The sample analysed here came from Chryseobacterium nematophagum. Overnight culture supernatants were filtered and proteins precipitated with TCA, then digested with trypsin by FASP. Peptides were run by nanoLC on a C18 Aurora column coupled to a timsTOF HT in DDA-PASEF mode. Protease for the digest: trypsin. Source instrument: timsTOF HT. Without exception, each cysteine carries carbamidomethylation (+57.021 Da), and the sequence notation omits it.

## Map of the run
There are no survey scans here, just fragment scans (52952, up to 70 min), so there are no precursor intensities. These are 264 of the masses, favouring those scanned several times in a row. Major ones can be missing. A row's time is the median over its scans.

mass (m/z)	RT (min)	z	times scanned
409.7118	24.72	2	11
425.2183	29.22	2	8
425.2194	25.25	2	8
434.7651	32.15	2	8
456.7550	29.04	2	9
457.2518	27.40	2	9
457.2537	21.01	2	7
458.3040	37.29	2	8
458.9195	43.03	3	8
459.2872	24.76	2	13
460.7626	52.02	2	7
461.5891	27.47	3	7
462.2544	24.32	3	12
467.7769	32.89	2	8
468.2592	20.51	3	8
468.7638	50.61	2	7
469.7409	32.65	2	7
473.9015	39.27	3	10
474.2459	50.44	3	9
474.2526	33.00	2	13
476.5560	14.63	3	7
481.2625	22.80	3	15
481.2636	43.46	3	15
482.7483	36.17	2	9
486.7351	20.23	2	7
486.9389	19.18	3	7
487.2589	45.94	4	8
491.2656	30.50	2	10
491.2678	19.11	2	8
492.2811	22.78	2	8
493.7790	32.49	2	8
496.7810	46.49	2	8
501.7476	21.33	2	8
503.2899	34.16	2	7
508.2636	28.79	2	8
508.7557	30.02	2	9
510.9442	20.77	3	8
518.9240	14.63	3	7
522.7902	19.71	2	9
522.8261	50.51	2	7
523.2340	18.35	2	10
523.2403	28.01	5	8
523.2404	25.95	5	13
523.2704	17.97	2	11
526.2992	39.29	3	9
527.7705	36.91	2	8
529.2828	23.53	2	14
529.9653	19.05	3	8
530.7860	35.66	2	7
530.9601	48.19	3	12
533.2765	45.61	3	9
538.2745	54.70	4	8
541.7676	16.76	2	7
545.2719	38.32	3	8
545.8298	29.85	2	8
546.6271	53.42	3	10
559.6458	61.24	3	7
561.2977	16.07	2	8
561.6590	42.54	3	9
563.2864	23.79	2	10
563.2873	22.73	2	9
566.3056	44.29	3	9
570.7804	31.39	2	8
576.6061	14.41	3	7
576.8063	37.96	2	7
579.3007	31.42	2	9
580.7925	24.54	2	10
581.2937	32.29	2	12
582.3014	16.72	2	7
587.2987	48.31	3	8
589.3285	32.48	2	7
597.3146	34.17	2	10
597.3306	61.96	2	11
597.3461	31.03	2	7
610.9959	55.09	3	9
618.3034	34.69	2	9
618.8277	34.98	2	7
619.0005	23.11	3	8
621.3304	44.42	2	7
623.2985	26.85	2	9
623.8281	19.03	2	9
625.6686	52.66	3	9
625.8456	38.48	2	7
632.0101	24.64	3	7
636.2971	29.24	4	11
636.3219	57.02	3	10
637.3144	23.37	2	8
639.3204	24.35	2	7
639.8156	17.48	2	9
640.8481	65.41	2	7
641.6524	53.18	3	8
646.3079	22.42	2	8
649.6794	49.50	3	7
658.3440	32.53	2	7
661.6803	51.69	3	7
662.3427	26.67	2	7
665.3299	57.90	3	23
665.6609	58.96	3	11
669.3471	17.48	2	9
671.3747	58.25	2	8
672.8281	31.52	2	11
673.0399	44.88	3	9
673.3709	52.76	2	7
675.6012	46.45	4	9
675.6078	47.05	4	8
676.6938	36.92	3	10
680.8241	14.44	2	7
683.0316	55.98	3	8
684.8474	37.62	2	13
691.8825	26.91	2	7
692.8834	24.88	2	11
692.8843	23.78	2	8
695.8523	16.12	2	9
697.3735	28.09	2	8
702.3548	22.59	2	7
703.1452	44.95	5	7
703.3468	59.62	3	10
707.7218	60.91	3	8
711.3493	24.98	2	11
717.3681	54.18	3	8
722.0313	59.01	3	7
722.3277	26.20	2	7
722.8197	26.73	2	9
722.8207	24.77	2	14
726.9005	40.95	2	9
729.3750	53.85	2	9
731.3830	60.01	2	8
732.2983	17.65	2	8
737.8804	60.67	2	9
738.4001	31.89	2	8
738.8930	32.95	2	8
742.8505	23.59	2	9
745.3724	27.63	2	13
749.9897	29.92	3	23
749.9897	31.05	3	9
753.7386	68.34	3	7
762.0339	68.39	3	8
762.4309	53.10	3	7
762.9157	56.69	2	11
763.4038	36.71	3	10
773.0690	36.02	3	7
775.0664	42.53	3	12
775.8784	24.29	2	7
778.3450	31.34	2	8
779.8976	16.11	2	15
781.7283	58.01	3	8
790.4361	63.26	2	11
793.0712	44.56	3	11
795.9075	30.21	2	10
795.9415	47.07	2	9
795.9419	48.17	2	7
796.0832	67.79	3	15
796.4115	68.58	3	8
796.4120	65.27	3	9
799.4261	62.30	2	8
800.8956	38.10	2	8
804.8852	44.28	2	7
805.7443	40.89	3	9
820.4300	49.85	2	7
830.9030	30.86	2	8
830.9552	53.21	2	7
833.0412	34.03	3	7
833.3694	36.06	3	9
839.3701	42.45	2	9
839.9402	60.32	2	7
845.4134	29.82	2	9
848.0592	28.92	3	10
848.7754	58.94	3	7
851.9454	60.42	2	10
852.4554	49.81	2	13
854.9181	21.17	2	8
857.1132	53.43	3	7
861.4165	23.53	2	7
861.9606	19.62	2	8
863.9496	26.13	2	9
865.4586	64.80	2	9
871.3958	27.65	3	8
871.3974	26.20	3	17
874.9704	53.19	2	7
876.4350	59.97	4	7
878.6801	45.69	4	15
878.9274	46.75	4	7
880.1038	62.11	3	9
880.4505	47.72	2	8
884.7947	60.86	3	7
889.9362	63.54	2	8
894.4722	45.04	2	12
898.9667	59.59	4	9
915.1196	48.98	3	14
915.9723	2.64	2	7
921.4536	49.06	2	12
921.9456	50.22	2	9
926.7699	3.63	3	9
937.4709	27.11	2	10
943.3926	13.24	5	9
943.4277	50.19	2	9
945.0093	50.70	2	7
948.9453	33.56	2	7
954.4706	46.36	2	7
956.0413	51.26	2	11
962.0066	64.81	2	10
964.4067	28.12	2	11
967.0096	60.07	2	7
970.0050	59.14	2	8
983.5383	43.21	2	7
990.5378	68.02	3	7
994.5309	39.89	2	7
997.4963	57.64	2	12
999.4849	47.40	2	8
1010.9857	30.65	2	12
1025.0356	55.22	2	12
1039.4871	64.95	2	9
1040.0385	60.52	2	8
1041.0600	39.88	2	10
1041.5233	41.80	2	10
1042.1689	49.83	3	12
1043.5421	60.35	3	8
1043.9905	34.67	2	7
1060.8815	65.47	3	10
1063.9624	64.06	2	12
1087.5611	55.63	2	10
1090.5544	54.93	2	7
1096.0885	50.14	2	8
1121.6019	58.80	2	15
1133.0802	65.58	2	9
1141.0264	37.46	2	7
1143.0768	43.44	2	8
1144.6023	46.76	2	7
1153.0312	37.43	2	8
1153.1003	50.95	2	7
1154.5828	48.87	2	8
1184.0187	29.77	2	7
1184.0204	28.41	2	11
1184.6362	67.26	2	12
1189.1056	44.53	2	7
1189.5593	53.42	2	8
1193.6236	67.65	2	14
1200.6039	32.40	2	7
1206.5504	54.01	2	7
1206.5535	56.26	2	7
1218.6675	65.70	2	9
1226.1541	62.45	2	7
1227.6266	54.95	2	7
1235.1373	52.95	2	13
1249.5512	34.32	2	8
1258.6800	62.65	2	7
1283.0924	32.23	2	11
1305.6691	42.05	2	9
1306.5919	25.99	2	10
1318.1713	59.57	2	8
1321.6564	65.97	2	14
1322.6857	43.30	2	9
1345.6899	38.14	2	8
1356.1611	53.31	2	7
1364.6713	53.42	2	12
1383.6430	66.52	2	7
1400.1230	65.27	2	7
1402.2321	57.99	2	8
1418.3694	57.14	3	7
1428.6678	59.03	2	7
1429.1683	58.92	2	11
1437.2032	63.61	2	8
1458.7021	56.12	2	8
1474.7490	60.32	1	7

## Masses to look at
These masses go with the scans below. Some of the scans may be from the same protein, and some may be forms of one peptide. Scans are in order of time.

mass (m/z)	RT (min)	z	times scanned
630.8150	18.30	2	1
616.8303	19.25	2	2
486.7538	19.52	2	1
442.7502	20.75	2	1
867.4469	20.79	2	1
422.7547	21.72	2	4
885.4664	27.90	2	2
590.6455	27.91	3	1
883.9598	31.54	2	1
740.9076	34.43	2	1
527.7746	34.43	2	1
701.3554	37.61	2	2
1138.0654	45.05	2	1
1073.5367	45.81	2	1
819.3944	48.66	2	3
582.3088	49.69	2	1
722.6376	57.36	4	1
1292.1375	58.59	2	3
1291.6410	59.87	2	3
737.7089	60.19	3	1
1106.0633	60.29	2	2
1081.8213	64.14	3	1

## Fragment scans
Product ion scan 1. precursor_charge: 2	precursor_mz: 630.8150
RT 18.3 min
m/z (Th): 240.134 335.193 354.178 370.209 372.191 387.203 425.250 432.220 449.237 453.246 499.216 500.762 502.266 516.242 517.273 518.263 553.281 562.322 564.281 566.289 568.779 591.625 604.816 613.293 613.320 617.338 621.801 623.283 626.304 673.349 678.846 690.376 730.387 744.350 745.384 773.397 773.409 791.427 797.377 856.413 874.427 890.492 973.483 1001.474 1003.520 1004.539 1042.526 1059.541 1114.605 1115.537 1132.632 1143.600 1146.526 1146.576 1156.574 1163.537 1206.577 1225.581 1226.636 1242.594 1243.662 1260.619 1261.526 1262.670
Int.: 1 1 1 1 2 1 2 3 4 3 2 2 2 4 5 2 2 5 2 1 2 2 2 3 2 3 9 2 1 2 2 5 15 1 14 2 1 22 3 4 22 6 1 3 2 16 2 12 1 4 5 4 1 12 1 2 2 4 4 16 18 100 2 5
Call: NSGKEIDEVNR
How sure: confident
Peak labels: 387.203 b4, 499.216 b5-17, 516.242 b5, 517.273 y4, 744.350 b7, 745.384 y6, 856.413 y7-18, 874.427 y7, 1042.526 y9-17, 1059.541 y9, 1146.576 y10, 1260.619 parent
Probably co-isolated: EKNVTQINTSK/2 at m/z 631.34, with 335.193 y3, 372.191 b3, 449.237 y4, 562.322 y5, 690.376 y6, 791.427 y7, 890.492 y8, 1004.539 y9, 1132.632 y10

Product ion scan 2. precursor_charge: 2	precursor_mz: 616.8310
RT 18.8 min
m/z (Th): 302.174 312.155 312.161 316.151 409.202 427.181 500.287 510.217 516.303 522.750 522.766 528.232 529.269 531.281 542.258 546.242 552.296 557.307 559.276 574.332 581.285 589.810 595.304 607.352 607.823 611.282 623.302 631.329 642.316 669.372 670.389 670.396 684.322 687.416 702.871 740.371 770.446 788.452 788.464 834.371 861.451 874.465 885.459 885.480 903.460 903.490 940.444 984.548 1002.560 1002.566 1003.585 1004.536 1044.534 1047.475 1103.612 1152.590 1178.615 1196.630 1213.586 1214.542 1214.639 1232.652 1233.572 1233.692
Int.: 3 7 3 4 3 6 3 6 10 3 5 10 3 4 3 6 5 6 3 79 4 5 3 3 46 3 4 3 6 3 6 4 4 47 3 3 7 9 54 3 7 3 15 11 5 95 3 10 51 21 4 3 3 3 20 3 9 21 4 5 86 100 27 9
Call: ETVDTLGNQKK
How sure: confident
Peak labels: 302.174 a3, 312.155 b3-18, 316.151 TVD internal, 427.181 b4-18, 500.287 y4-17, 528.232 b5-18, 546.242 b5, 557.307 y5-17, 574.332 y5, 607.823 parent-18^2, 670.389 y6-17, 687.416 y6, 770.446 y7-18, 788.464 y7, 885.480 y8-18, 903.490 y8, 940.444 b9-18, 984.548 y9-18, 1002.560 y9, 1103.612 y10, 1232.652 parent

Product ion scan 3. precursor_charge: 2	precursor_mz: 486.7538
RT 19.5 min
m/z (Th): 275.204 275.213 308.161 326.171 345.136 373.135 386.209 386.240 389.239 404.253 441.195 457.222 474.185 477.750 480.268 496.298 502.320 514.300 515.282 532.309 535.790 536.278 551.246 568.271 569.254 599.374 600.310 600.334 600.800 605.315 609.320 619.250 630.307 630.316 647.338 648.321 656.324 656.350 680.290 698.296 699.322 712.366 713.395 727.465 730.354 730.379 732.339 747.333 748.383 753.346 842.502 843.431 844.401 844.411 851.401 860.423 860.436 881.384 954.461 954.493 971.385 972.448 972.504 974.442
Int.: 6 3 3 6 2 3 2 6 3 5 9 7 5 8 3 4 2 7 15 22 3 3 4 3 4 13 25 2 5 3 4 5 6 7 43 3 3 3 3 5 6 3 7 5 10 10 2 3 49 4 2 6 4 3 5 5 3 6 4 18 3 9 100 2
Call: [Gln->pyro-Glu]-QLTDQEKK
How sure: confident
Peak labels: 275.204 y2, 308.161 b3-18, 326.171 b3, 373.135 DQE internal, 386.240 y3-18, 404.253 y3, 441.195 b4, 474.185 TDQE internal, 477.750 parent-18^2, 514.300 y4-18, 515.282 y4-17, 532.309 y4, 551.246 b5-18, 569.254 b5, 630.307 y5-17, 647.338 y5, 680.290 b6-18, 698.296 b6, 730.379 y6-18, 748.383 y6, 972.504 parent

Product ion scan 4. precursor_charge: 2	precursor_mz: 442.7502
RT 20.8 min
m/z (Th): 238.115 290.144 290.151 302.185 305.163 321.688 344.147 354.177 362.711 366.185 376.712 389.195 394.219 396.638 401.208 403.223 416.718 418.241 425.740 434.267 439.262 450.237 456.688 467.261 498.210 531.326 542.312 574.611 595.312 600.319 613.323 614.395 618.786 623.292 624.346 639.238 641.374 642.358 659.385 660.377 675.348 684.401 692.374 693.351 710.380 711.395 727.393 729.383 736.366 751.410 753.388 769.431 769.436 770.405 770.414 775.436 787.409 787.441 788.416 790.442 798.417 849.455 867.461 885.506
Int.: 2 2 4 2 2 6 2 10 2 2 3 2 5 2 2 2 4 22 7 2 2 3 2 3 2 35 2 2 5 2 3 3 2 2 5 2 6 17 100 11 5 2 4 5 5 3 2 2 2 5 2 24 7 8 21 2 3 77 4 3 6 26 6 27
Call: PQQIKDR
How sure: confident
Peak labels: 290.144 y2, 321.688 y5-17^2, 354.177 b3, 394.219 y6^2, 401.208 y3-17, 418.241 y3, 450.237 b4-17, 467.261 b4, 531.326 y4, 641.374 y5-18, 642.358 y5-17, 659.385 y5, 692.374 b6-18, 693.351 b6-17, 710.380 b6, 769.431 y6-18, 770.414 y6-17, 787.441 y6

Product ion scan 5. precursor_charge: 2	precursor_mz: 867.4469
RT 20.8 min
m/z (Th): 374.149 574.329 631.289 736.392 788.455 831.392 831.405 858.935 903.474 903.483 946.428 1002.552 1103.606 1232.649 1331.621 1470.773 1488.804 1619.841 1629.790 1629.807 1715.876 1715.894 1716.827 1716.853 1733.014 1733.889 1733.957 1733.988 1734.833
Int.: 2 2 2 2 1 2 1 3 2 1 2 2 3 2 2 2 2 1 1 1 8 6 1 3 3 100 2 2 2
Compared with scan 2, this peptide measures about 501.23 Da heavier. Shared peaks include that scan's y5, y7, y8, y9 and y10.
Call: NMQKETVDTLGNQKK
How sure: confident
Peak labels: 374.149 b3, 574.329 y5, 631.289 b5, 736.392 y13-17^2, 788.455 y7, 831.405 b7, 858.935 parent-17^2, 903.483 y8, 946.428 b8, 1002.552 y9, 1103.606 y10, 1232.649 y11, 1331.621 b12, 1470.773 y13-18, 1488.804 y13, 1619.841 y14, 1733.889 parent

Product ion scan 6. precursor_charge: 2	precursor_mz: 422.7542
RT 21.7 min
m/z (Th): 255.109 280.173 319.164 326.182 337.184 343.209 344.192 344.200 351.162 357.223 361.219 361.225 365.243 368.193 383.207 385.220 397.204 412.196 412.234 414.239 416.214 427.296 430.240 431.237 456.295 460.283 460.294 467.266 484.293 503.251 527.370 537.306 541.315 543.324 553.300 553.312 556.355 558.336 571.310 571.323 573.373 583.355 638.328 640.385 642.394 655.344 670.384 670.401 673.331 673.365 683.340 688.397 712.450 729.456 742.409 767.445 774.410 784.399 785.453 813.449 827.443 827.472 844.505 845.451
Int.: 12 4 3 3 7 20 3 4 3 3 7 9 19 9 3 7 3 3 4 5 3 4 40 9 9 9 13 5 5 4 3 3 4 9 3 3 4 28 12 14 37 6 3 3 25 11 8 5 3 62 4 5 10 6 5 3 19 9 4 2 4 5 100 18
Call: DRLVSVR
How sure: confident
Peak labels: 255.109 b2-17, 343.209 y3-18, 344.192 y3-17, 357.223 a3, 361.219 y3, 365.243 y6^2, 368.193 b3-17, 385.220 b3, 414.239 parent-17^2, 456.295 a4, 460.283 y4, 467.266 b4-17, 484.293 b4, 543.324 a5, 553.312 b5-18, 556.355 y5-17, 571.323 b5, 573.373 y5, 642.394 a6, 670.384 b6, 712.450 y6-17, 844.505 parent

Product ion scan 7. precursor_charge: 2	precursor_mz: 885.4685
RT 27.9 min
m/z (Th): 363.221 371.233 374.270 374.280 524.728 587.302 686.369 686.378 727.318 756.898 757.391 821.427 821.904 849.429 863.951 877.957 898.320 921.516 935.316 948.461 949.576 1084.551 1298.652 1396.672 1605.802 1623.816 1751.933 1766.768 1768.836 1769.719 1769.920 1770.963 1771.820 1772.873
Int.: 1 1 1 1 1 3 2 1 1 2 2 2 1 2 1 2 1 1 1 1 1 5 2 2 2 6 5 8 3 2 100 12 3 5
Call: KELTDVYETTTDKVK
How sure: confident
Peak labels: 371.233 b3, 374.280 y3, 587.302 b5, 686.369 b6, 756.898 y13^2, 821.427 y14^2, 849.429 b7, 1084.551 y9, 1298.652 y11, 1396.672 b12, 1605.802 b14-18, 1623.816 b14, 1769.920 parent

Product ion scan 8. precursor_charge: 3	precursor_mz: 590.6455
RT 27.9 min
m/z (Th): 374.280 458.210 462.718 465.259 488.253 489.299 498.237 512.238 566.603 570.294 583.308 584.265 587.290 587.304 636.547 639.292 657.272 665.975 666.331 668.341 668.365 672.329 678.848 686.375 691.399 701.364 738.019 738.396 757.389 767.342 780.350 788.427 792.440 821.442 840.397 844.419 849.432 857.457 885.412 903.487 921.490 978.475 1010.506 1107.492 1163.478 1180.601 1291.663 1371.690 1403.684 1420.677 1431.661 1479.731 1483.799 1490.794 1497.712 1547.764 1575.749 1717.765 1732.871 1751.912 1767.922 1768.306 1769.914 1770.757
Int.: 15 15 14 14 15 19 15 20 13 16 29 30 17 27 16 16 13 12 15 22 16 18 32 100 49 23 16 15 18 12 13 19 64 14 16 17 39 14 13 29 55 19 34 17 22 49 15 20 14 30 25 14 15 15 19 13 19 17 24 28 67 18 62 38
Same neutral mass as scan 7, in a different charge state and at about the same time. The peaks in common include that scan's b5, b6, b7 and y3.
Call: KELTDVYETTTDKVK
How sure: confident
Peak labels: 374.280 y3, 489.299 y4, 583.308 y10-18^2, 587.304 b5, 668.365 b6-18, 686.375 b6, 691.399 y6, 792.440 y7, 821.442 a7, 849.432 b7, 903.487 y8-18, 921.490 y8, 978.475 b8, 1769.914 parent

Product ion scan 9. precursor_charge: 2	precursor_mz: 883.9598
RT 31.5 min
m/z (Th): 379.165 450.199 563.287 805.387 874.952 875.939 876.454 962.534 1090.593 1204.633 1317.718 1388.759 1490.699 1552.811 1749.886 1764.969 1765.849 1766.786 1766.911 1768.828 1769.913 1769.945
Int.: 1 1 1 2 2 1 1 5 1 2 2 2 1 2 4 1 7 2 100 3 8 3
Call: TNYALNQPDKQSFIK
How sure: probable
Peak labels: 379.165 b3, 450.199 b4, 563.287 b5, 805.387 b7, 874.952 parent-18^2, 962.534 y8, 1090.593 y9, 1204.633 y10, 1317.718 y11, 1388.759 y12, 1490.699 b13-17, 1766.911 parent

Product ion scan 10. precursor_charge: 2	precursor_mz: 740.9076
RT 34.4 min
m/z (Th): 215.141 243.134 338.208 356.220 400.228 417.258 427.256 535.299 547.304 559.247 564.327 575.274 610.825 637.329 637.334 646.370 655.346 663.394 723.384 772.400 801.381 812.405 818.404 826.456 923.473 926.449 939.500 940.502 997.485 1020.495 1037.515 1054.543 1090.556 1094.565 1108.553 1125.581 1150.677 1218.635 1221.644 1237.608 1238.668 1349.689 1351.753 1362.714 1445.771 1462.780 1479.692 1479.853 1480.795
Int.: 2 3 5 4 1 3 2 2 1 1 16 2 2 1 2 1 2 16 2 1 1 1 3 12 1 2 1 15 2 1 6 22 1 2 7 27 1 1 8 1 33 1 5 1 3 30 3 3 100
Call: EILANNYVFNRK
How sure: confident
Peak labels: 215.141 a2, 243.134 b2, 338.208 b3-18, 356.220 b3, 400.228 y3-17, 417.258 y3, 427.256 b4, 547.304 y4-17, 564.327 y4, 637.329 b6-18, 646.370 y5-17, 655.346 b6, 663.394 y5, 801.381 b7-17, 818.404 b7, 826.456 y6, 923.473 y7-17, 940.502 y7, 1037.515 y8-17, 1054.543 y8, 1108.553 y9-17, 1125.581 y9, 1221.644 y10-17, 1238.668 y10, 1351.753 y11, 1480.795 parent

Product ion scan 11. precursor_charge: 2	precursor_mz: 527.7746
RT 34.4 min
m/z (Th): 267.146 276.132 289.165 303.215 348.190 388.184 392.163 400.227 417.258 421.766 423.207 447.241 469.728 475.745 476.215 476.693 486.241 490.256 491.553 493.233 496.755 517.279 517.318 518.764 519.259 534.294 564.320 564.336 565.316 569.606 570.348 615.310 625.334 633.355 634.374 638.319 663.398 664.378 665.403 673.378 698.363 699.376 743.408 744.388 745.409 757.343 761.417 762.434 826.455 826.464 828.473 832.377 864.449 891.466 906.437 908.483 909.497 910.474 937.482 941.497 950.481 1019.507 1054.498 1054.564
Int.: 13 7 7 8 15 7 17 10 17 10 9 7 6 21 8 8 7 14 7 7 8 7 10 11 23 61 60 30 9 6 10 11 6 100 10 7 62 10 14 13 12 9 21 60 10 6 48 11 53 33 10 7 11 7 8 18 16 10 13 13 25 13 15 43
Relative to scan 10, this peptide measures about 426.27 Da lighter. Shared peaks include that scan's y3, y4, y5 and y6.
Call: NNYVFNRK
How sure: confident
Peak labels: 303.215 y2, 392.163 b3, 400.227 y3-17, 417.258 y3, 518.764 parent-18^2, 519.259 parent-17^2, 564.320 y4, 663.398 y5, 826.455 y6

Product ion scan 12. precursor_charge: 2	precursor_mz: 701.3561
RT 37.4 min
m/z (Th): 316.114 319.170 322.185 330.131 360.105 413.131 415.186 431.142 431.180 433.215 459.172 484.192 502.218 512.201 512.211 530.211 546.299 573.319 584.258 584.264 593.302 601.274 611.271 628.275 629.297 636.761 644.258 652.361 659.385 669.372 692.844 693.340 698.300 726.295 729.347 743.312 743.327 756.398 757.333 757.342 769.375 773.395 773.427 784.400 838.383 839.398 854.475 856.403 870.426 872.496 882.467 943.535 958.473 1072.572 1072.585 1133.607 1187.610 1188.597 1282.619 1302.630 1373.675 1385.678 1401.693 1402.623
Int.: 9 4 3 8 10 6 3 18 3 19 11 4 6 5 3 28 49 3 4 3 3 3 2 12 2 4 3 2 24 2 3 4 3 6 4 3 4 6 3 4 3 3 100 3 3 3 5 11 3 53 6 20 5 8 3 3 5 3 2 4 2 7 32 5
Call: VDDEAVNILNSGR
How sure: confident
Peak labels: 316.114 DEA internal, 319.170 y3, 330.131 b3, 360.105 DDE internal, 431.142 DDEA internal, 431.180 a4, 433.215 y4, 459.172 b4, 502.218 a5, 512.201 b5-18, 530.211 b5, 546.299 y5, 611.271 b6-18, 659.385 y6, 692.844 parent-17^2, 693.340 parent-17^2 iso1, 726.295 b7-17, 743.327 b7, 756.398 y7-17, 773.427 y7, 838.383 b8-18, 854.475 y8-18, 856.403 b8, 872.496 y8, 943.535 y9, 1072.572 y10, 1187.610 y11, 1302.630 y12, 1401.693 parent

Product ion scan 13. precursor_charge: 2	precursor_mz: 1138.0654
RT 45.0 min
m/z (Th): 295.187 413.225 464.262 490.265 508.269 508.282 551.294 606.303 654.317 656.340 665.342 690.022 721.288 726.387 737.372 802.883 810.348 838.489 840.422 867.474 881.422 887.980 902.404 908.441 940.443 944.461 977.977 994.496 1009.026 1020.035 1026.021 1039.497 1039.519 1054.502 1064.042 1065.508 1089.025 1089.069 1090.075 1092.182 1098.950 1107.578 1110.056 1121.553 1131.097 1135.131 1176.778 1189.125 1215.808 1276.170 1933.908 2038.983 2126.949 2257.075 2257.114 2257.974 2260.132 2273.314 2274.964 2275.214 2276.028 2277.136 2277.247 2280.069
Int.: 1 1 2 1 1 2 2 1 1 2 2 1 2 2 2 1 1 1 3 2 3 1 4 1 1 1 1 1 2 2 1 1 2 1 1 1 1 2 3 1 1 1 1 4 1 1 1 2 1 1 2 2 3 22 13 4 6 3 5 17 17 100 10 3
Call: VHINSNTDIQNAQNAFDVFK
How sure: probable
Peak labels: 464.262 b4, 490.265 y4-18, 508.282 y4, 551.294 b5, 654.317 b12^2, 665.342 b6, 726.387 y6, 840.422 y7, 881.422 b8, 994.496 b9, 1039.519 y9, 2038.983 y18

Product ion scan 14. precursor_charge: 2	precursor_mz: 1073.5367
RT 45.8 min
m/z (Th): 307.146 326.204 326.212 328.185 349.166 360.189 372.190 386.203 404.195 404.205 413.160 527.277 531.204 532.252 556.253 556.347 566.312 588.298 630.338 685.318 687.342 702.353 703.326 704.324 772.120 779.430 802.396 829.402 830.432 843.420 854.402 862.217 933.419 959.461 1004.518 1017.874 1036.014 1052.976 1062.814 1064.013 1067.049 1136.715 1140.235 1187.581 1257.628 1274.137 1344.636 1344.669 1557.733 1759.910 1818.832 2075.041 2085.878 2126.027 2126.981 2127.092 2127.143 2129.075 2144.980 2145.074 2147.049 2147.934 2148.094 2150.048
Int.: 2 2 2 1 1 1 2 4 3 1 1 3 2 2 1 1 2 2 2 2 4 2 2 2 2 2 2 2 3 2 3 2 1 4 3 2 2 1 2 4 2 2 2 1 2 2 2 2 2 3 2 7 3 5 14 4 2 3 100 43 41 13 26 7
Call: NVSSSLDVSNAIEQGLQPCK
How sure: probable
Peak labels: 307.146 y2, 404.195 y3, 532.252 y4, 588.298 b6, 685.318 b7-18, 702.353 y6, 703.326 b7, 802.396 b8, 830.432 y7, 959.461 y8, 1187.581 b12, 1257.628 y11, 1344.669 y12

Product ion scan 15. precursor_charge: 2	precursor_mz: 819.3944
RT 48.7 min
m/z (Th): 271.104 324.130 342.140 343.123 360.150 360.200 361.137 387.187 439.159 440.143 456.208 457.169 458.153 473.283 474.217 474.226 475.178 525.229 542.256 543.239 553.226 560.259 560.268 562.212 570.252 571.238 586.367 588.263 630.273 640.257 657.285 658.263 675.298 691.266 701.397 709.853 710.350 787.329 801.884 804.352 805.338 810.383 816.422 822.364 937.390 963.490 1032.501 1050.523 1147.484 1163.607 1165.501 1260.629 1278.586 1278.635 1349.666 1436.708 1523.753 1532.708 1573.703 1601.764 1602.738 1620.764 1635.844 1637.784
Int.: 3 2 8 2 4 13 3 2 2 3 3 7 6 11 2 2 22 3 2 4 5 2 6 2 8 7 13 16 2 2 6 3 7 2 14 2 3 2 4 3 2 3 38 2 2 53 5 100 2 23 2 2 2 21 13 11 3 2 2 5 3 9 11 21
Call: NSSADLSFDDLINAR
How sure: confident
Peak labels: 271.104 b3-18, 342.140 b4-18, 343.123 b4-17, 360.150 b4, 360.200 y3, 361.137 SSAD internal, 387.187 SADL internal, 457.169 b5-18, 458.153 b5-17, 473.283 y4, 475.178 b5, 560.268 a6, 570.252 b6-18, 571.238 b6-17, 586.367 y5, 588.263 b6, 657.285 b7-18, 658.263 b7-17, 675.298 b7, 701.397 y6, 709.853 y13-18^2, 710.350 y13-18^2 iso1, 804.352 b8-18, 805.338 b8-17, 810.383 parent-18^2, 816.422 y7, 822.364 b8, 937.390 b9, 963.490 y8, 1050.523 y9, 1147.484 b11-18, 1163.607 y10, 1165.501 b11, 1260.629 y11-18, 1278.586 b12, 1278.635 y11, 1349.666 y12, 1436.708 y13, 1637.784 parent

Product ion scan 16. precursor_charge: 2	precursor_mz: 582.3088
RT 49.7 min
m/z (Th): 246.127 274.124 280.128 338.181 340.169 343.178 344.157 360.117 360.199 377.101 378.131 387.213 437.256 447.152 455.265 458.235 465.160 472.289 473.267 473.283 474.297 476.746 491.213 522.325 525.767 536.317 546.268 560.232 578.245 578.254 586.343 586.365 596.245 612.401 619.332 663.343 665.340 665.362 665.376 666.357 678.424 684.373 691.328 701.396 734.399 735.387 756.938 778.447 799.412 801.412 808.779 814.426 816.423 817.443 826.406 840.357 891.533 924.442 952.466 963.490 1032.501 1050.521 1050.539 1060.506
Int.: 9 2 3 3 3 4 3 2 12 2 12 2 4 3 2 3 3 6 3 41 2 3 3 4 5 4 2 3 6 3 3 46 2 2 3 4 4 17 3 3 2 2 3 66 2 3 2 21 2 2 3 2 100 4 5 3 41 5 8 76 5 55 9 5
Compared with scan 15, the neutral mass is about 474.17 Da lighter. Recurring here: scan 15's y3, y4, y5, y6, y7, y8 and y9. Shifted by that mass: scan 15's b11 to 691.328 (b6 here).
Call: LSFDDLINAR
How sure: confident
Peak labels: 360.199 y3, 378.131 FDD internal, 465.160 SFDD internal, 473.283 y4, 491.213 FDDL internal, 525.767 y9^2, 560.232 b5-18, 578.245 b5, 586.365 y5, 684.373 y6-17, 691.328 b6, 701.396 y6, 816.423 y7, 963.490 y8, 1032.501 y9-18, 1050.521 y9

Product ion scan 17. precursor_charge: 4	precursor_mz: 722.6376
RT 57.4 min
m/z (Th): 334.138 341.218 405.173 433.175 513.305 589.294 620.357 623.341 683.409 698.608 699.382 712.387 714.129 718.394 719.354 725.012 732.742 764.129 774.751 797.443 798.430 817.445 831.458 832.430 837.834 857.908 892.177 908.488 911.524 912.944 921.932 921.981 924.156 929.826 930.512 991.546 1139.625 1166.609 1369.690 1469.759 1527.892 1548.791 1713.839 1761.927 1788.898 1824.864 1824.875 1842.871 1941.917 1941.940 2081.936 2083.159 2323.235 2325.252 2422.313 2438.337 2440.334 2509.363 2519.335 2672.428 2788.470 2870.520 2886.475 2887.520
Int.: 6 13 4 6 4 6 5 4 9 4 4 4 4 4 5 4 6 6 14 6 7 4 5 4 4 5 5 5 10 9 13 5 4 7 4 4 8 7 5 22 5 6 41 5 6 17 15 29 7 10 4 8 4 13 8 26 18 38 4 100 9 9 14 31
Relative to scan 9, this peptide measures about 1120.62 Da heavier. Shifted by that mass: that scan's y8 to 2083.159 (y19 here), y10 to 2325.252 (y21 here), y11 to 2438.337 (y22 here), y12 to 2509.363 (y23 here).
Call: TNYALNQPDKQSFIKEVLDGLTAPPK
How sure: probable
Peak labels: 341.218 y3, 433.175 b4-17, 513.305 y5, 683.409 y7, 798.430 y8, 911.524 y9, 1139.625 y11, 1527.892 y14, 2083.159 y19, 2325.252 y21, 2438.337 y22, 2509.363 y23, 2672.428 y24, 2887.520 parent

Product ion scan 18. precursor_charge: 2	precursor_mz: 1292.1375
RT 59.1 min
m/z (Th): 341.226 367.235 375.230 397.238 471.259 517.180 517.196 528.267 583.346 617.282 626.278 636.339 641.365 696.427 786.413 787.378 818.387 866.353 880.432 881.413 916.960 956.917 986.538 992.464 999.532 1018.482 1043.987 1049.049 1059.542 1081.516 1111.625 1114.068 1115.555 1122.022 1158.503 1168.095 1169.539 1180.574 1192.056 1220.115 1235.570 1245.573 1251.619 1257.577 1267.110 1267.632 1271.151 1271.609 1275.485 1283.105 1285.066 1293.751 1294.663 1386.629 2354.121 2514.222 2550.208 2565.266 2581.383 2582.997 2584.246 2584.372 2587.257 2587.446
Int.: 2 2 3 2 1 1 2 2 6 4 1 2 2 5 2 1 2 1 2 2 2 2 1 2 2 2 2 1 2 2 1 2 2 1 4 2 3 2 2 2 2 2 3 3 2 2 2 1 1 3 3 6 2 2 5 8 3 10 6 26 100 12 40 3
Call: LLLDGALNGEISEVYDDENFVTR with an M+1 precursor
How sure: possible
Close rivals: LLLDGALN[Deamidated]GEISEVYDDENFVTR, unlikely
Peak labels, taking the likeliest candidate: 375.230 y3, 583.346 b6, 636.339 y5, 696.427 b7, 880.432 y7, 1122.022 y20^2, 1158.503 y9, 1169.539 y21-18^2, 1257.577 y10, 1283.105 parent-17^2, 1386.629 y11

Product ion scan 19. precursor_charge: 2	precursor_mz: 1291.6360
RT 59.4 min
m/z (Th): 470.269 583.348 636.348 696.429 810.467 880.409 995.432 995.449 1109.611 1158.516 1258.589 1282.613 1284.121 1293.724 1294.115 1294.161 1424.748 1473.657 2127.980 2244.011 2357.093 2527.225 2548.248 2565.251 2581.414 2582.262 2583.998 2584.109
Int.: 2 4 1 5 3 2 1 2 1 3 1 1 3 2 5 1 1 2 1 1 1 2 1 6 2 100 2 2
Call: LLLDGALNGEISEVYDDENFVTR
How sure: probable
Peak labels: 583.348 b6, 636.348 y5, 696.429 b7, 810.467 b8, 880.409 y7, 995.449 y8, 1109.611 b11, 1158.516 y9, 1282.613 parent-18^2, 1424.748 b14, 1473.657 y12, 2127.980 y19, 2582.262 parent

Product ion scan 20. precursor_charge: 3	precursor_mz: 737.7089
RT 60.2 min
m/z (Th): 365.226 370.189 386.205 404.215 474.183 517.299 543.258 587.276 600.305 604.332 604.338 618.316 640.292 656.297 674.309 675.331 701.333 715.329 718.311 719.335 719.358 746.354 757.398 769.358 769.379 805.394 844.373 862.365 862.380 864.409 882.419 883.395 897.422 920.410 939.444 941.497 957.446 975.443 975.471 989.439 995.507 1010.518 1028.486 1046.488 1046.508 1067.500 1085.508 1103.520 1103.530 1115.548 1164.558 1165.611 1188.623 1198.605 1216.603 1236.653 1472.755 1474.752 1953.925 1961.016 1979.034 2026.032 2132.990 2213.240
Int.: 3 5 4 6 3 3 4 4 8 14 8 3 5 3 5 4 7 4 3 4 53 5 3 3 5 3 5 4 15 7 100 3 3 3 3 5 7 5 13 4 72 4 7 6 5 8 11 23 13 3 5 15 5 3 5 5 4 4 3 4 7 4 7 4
Call: STSLTQEDLAGILYDSLQEK
How sure: confident
Peak labels: 386.205 y3-18, 404.215 y3, 474.183 TQED internal, 517.299 y4, 600.305 b6-18, 604.332 y5, 618.316 b6, 719.358 y6, 844.373 b8-18, 862.380 b8, 864.409 y7-18, 882.419 y7, 957.446 b9-18, 975.471 b9, 995.507 y8, 1028.486 b10-18, 1046.508 b10, 1085.508 b11-18, 1103.520 b11, 1165.611 y10, 1198.605 b12-18, 1216.603 b12, 1236.653 y11, 1474.752 b14-18

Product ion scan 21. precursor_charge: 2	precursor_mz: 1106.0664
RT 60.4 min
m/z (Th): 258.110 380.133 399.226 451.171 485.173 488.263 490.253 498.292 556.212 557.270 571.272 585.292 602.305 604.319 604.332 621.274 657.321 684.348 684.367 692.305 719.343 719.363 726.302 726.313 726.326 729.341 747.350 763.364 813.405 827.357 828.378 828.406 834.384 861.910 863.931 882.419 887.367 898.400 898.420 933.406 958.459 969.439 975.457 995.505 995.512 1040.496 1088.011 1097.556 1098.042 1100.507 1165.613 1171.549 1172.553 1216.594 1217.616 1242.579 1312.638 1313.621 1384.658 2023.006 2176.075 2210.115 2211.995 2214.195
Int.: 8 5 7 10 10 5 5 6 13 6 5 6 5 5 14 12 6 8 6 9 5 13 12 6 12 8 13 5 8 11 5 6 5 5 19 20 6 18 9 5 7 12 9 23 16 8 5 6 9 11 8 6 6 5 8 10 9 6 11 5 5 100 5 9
The same neutral mass as scan 20, in a different charge state and at about the same time. Recurring here: scan 20's b9, b12, y5, y6, y7, y8 and y10.
Call: STSLTQEDLAGILYDSLQEK
How sure: probable
Peak labels: 258.110 b3-18, 490.253 b5, 604.332 y5, 719.363 y6, 729.341 b7-18, 747.350 b7, 882.419 y7, 975.457 b9, 995.505 y8, 1097.556 parent-17^2, 1165.613 y10, 1216.594 b12, 1312.638 b13-17, 2023.006 y18

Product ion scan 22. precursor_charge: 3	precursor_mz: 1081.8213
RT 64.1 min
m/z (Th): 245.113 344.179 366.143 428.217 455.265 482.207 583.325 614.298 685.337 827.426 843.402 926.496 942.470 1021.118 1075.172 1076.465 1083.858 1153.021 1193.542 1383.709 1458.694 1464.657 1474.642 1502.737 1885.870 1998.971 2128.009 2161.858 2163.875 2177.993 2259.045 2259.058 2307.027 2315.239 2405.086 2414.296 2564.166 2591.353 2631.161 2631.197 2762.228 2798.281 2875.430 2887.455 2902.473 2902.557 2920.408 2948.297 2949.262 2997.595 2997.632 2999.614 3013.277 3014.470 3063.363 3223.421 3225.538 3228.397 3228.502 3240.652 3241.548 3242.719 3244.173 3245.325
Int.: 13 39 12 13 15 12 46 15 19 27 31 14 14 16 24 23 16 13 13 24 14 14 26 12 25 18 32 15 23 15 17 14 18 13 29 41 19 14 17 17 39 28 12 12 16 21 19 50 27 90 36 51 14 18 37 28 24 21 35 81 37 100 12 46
Call: DADDQIEESDRIKEQILEMENEMWNY
How sure: probable
Peak labels: 482.207 y3, 1474.642 b24^2, 1885.870 b16, 1998.971 b17, 2128.009 b18, 2259.045 b19, 2631.161 b22, 2762.228 b23, 2948.297 b24

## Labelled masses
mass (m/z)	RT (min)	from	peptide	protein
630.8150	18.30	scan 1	NSGKEIDEVNR	MBL fold metallo-hydrolase (A0A3M7LD35)
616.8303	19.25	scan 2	ETVDTLGNQKK	MBL fold metallo-hydrolase (A0A3M7LD35)
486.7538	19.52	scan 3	[Gln->pyro-Glu]-QLTDQEKK	gldN
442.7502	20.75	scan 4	PQQIKDR	gldN
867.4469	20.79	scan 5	NMQKETVDTLGNQKK	MBL fold metallo-hydrolase (A0A3M7LD35)
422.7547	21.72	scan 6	DRLVSVR	gldN
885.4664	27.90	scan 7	KELTDVYETTTDKVK	gldN
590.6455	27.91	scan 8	KELTDVYETTTDKVK	gldN
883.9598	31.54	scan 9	TNYALNQPDKQSFIK	MBL fold metallo-hydrolase (A0A3M7LD35)
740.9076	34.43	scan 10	EILANNYVFNRK	gldN
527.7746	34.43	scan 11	NNYVFNRK	gldN
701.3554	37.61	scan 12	VDDEAVNILNSGR	gldN
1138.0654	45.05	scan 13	VHINSNTDIQNAQNAFDVFK	TPM domain-containing protein (A0A3M7LC33)
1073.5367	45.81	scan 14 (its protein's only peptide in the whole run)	NVSSSLDVSNAIEQGLQPCK	Uncharacterized protein (A0A3M7LCM4) (rests on one peptide)
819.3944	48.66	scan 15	NSSADLSFDDLINAR	gldN
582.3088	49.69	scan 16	LSFDDLINAR	gldN
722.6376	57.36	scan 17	TNYALNQPDKQSFIKEVLDGLTAPPK	MBL fold metallo-hydrolase (A0A3M7LD35)
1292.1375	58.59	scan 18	LLLDGALNGEISEVYDDENFVTR with an M+1 precursor (only a guess)	gldN, if the peptide is right
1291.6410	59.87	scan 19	LLLDGALNGEISEVYDDENFVTR	gldN
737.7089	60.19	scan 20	STSLTQEDLAGILYDSLQEK	MBL fold metallo-hydrolase (A0A3M7LD35)
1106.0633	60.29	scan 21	STSLTQEDLAGILYDSLQEK	MBL fold metallo-hydrolase (A0A3M7LD35)
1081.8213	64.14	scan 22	DADDQIEESDRIKEQILEMENEMWNY	gldN

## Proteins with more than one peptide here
- Scans 1, 2, 5, 9, 17, 20 and 21: 6 peptides of MBL fold metallo-hydrolase (D1632_01375, A0A3M7LD35). These scans cover residues 149-168, 191-231 and 352-362 of its 469 residues.
- Scans 3, 4, 6, 7, 8, 10, 11, 12, 15, 16, 19 and 22: 11 peptides of Gliding motility protein GldN (gldN, A0A3M7LAE5). These scans cover residues 102-124, 127-173, 236-262 and 287-312 of its 312 residues. Scan 18 may belong here too.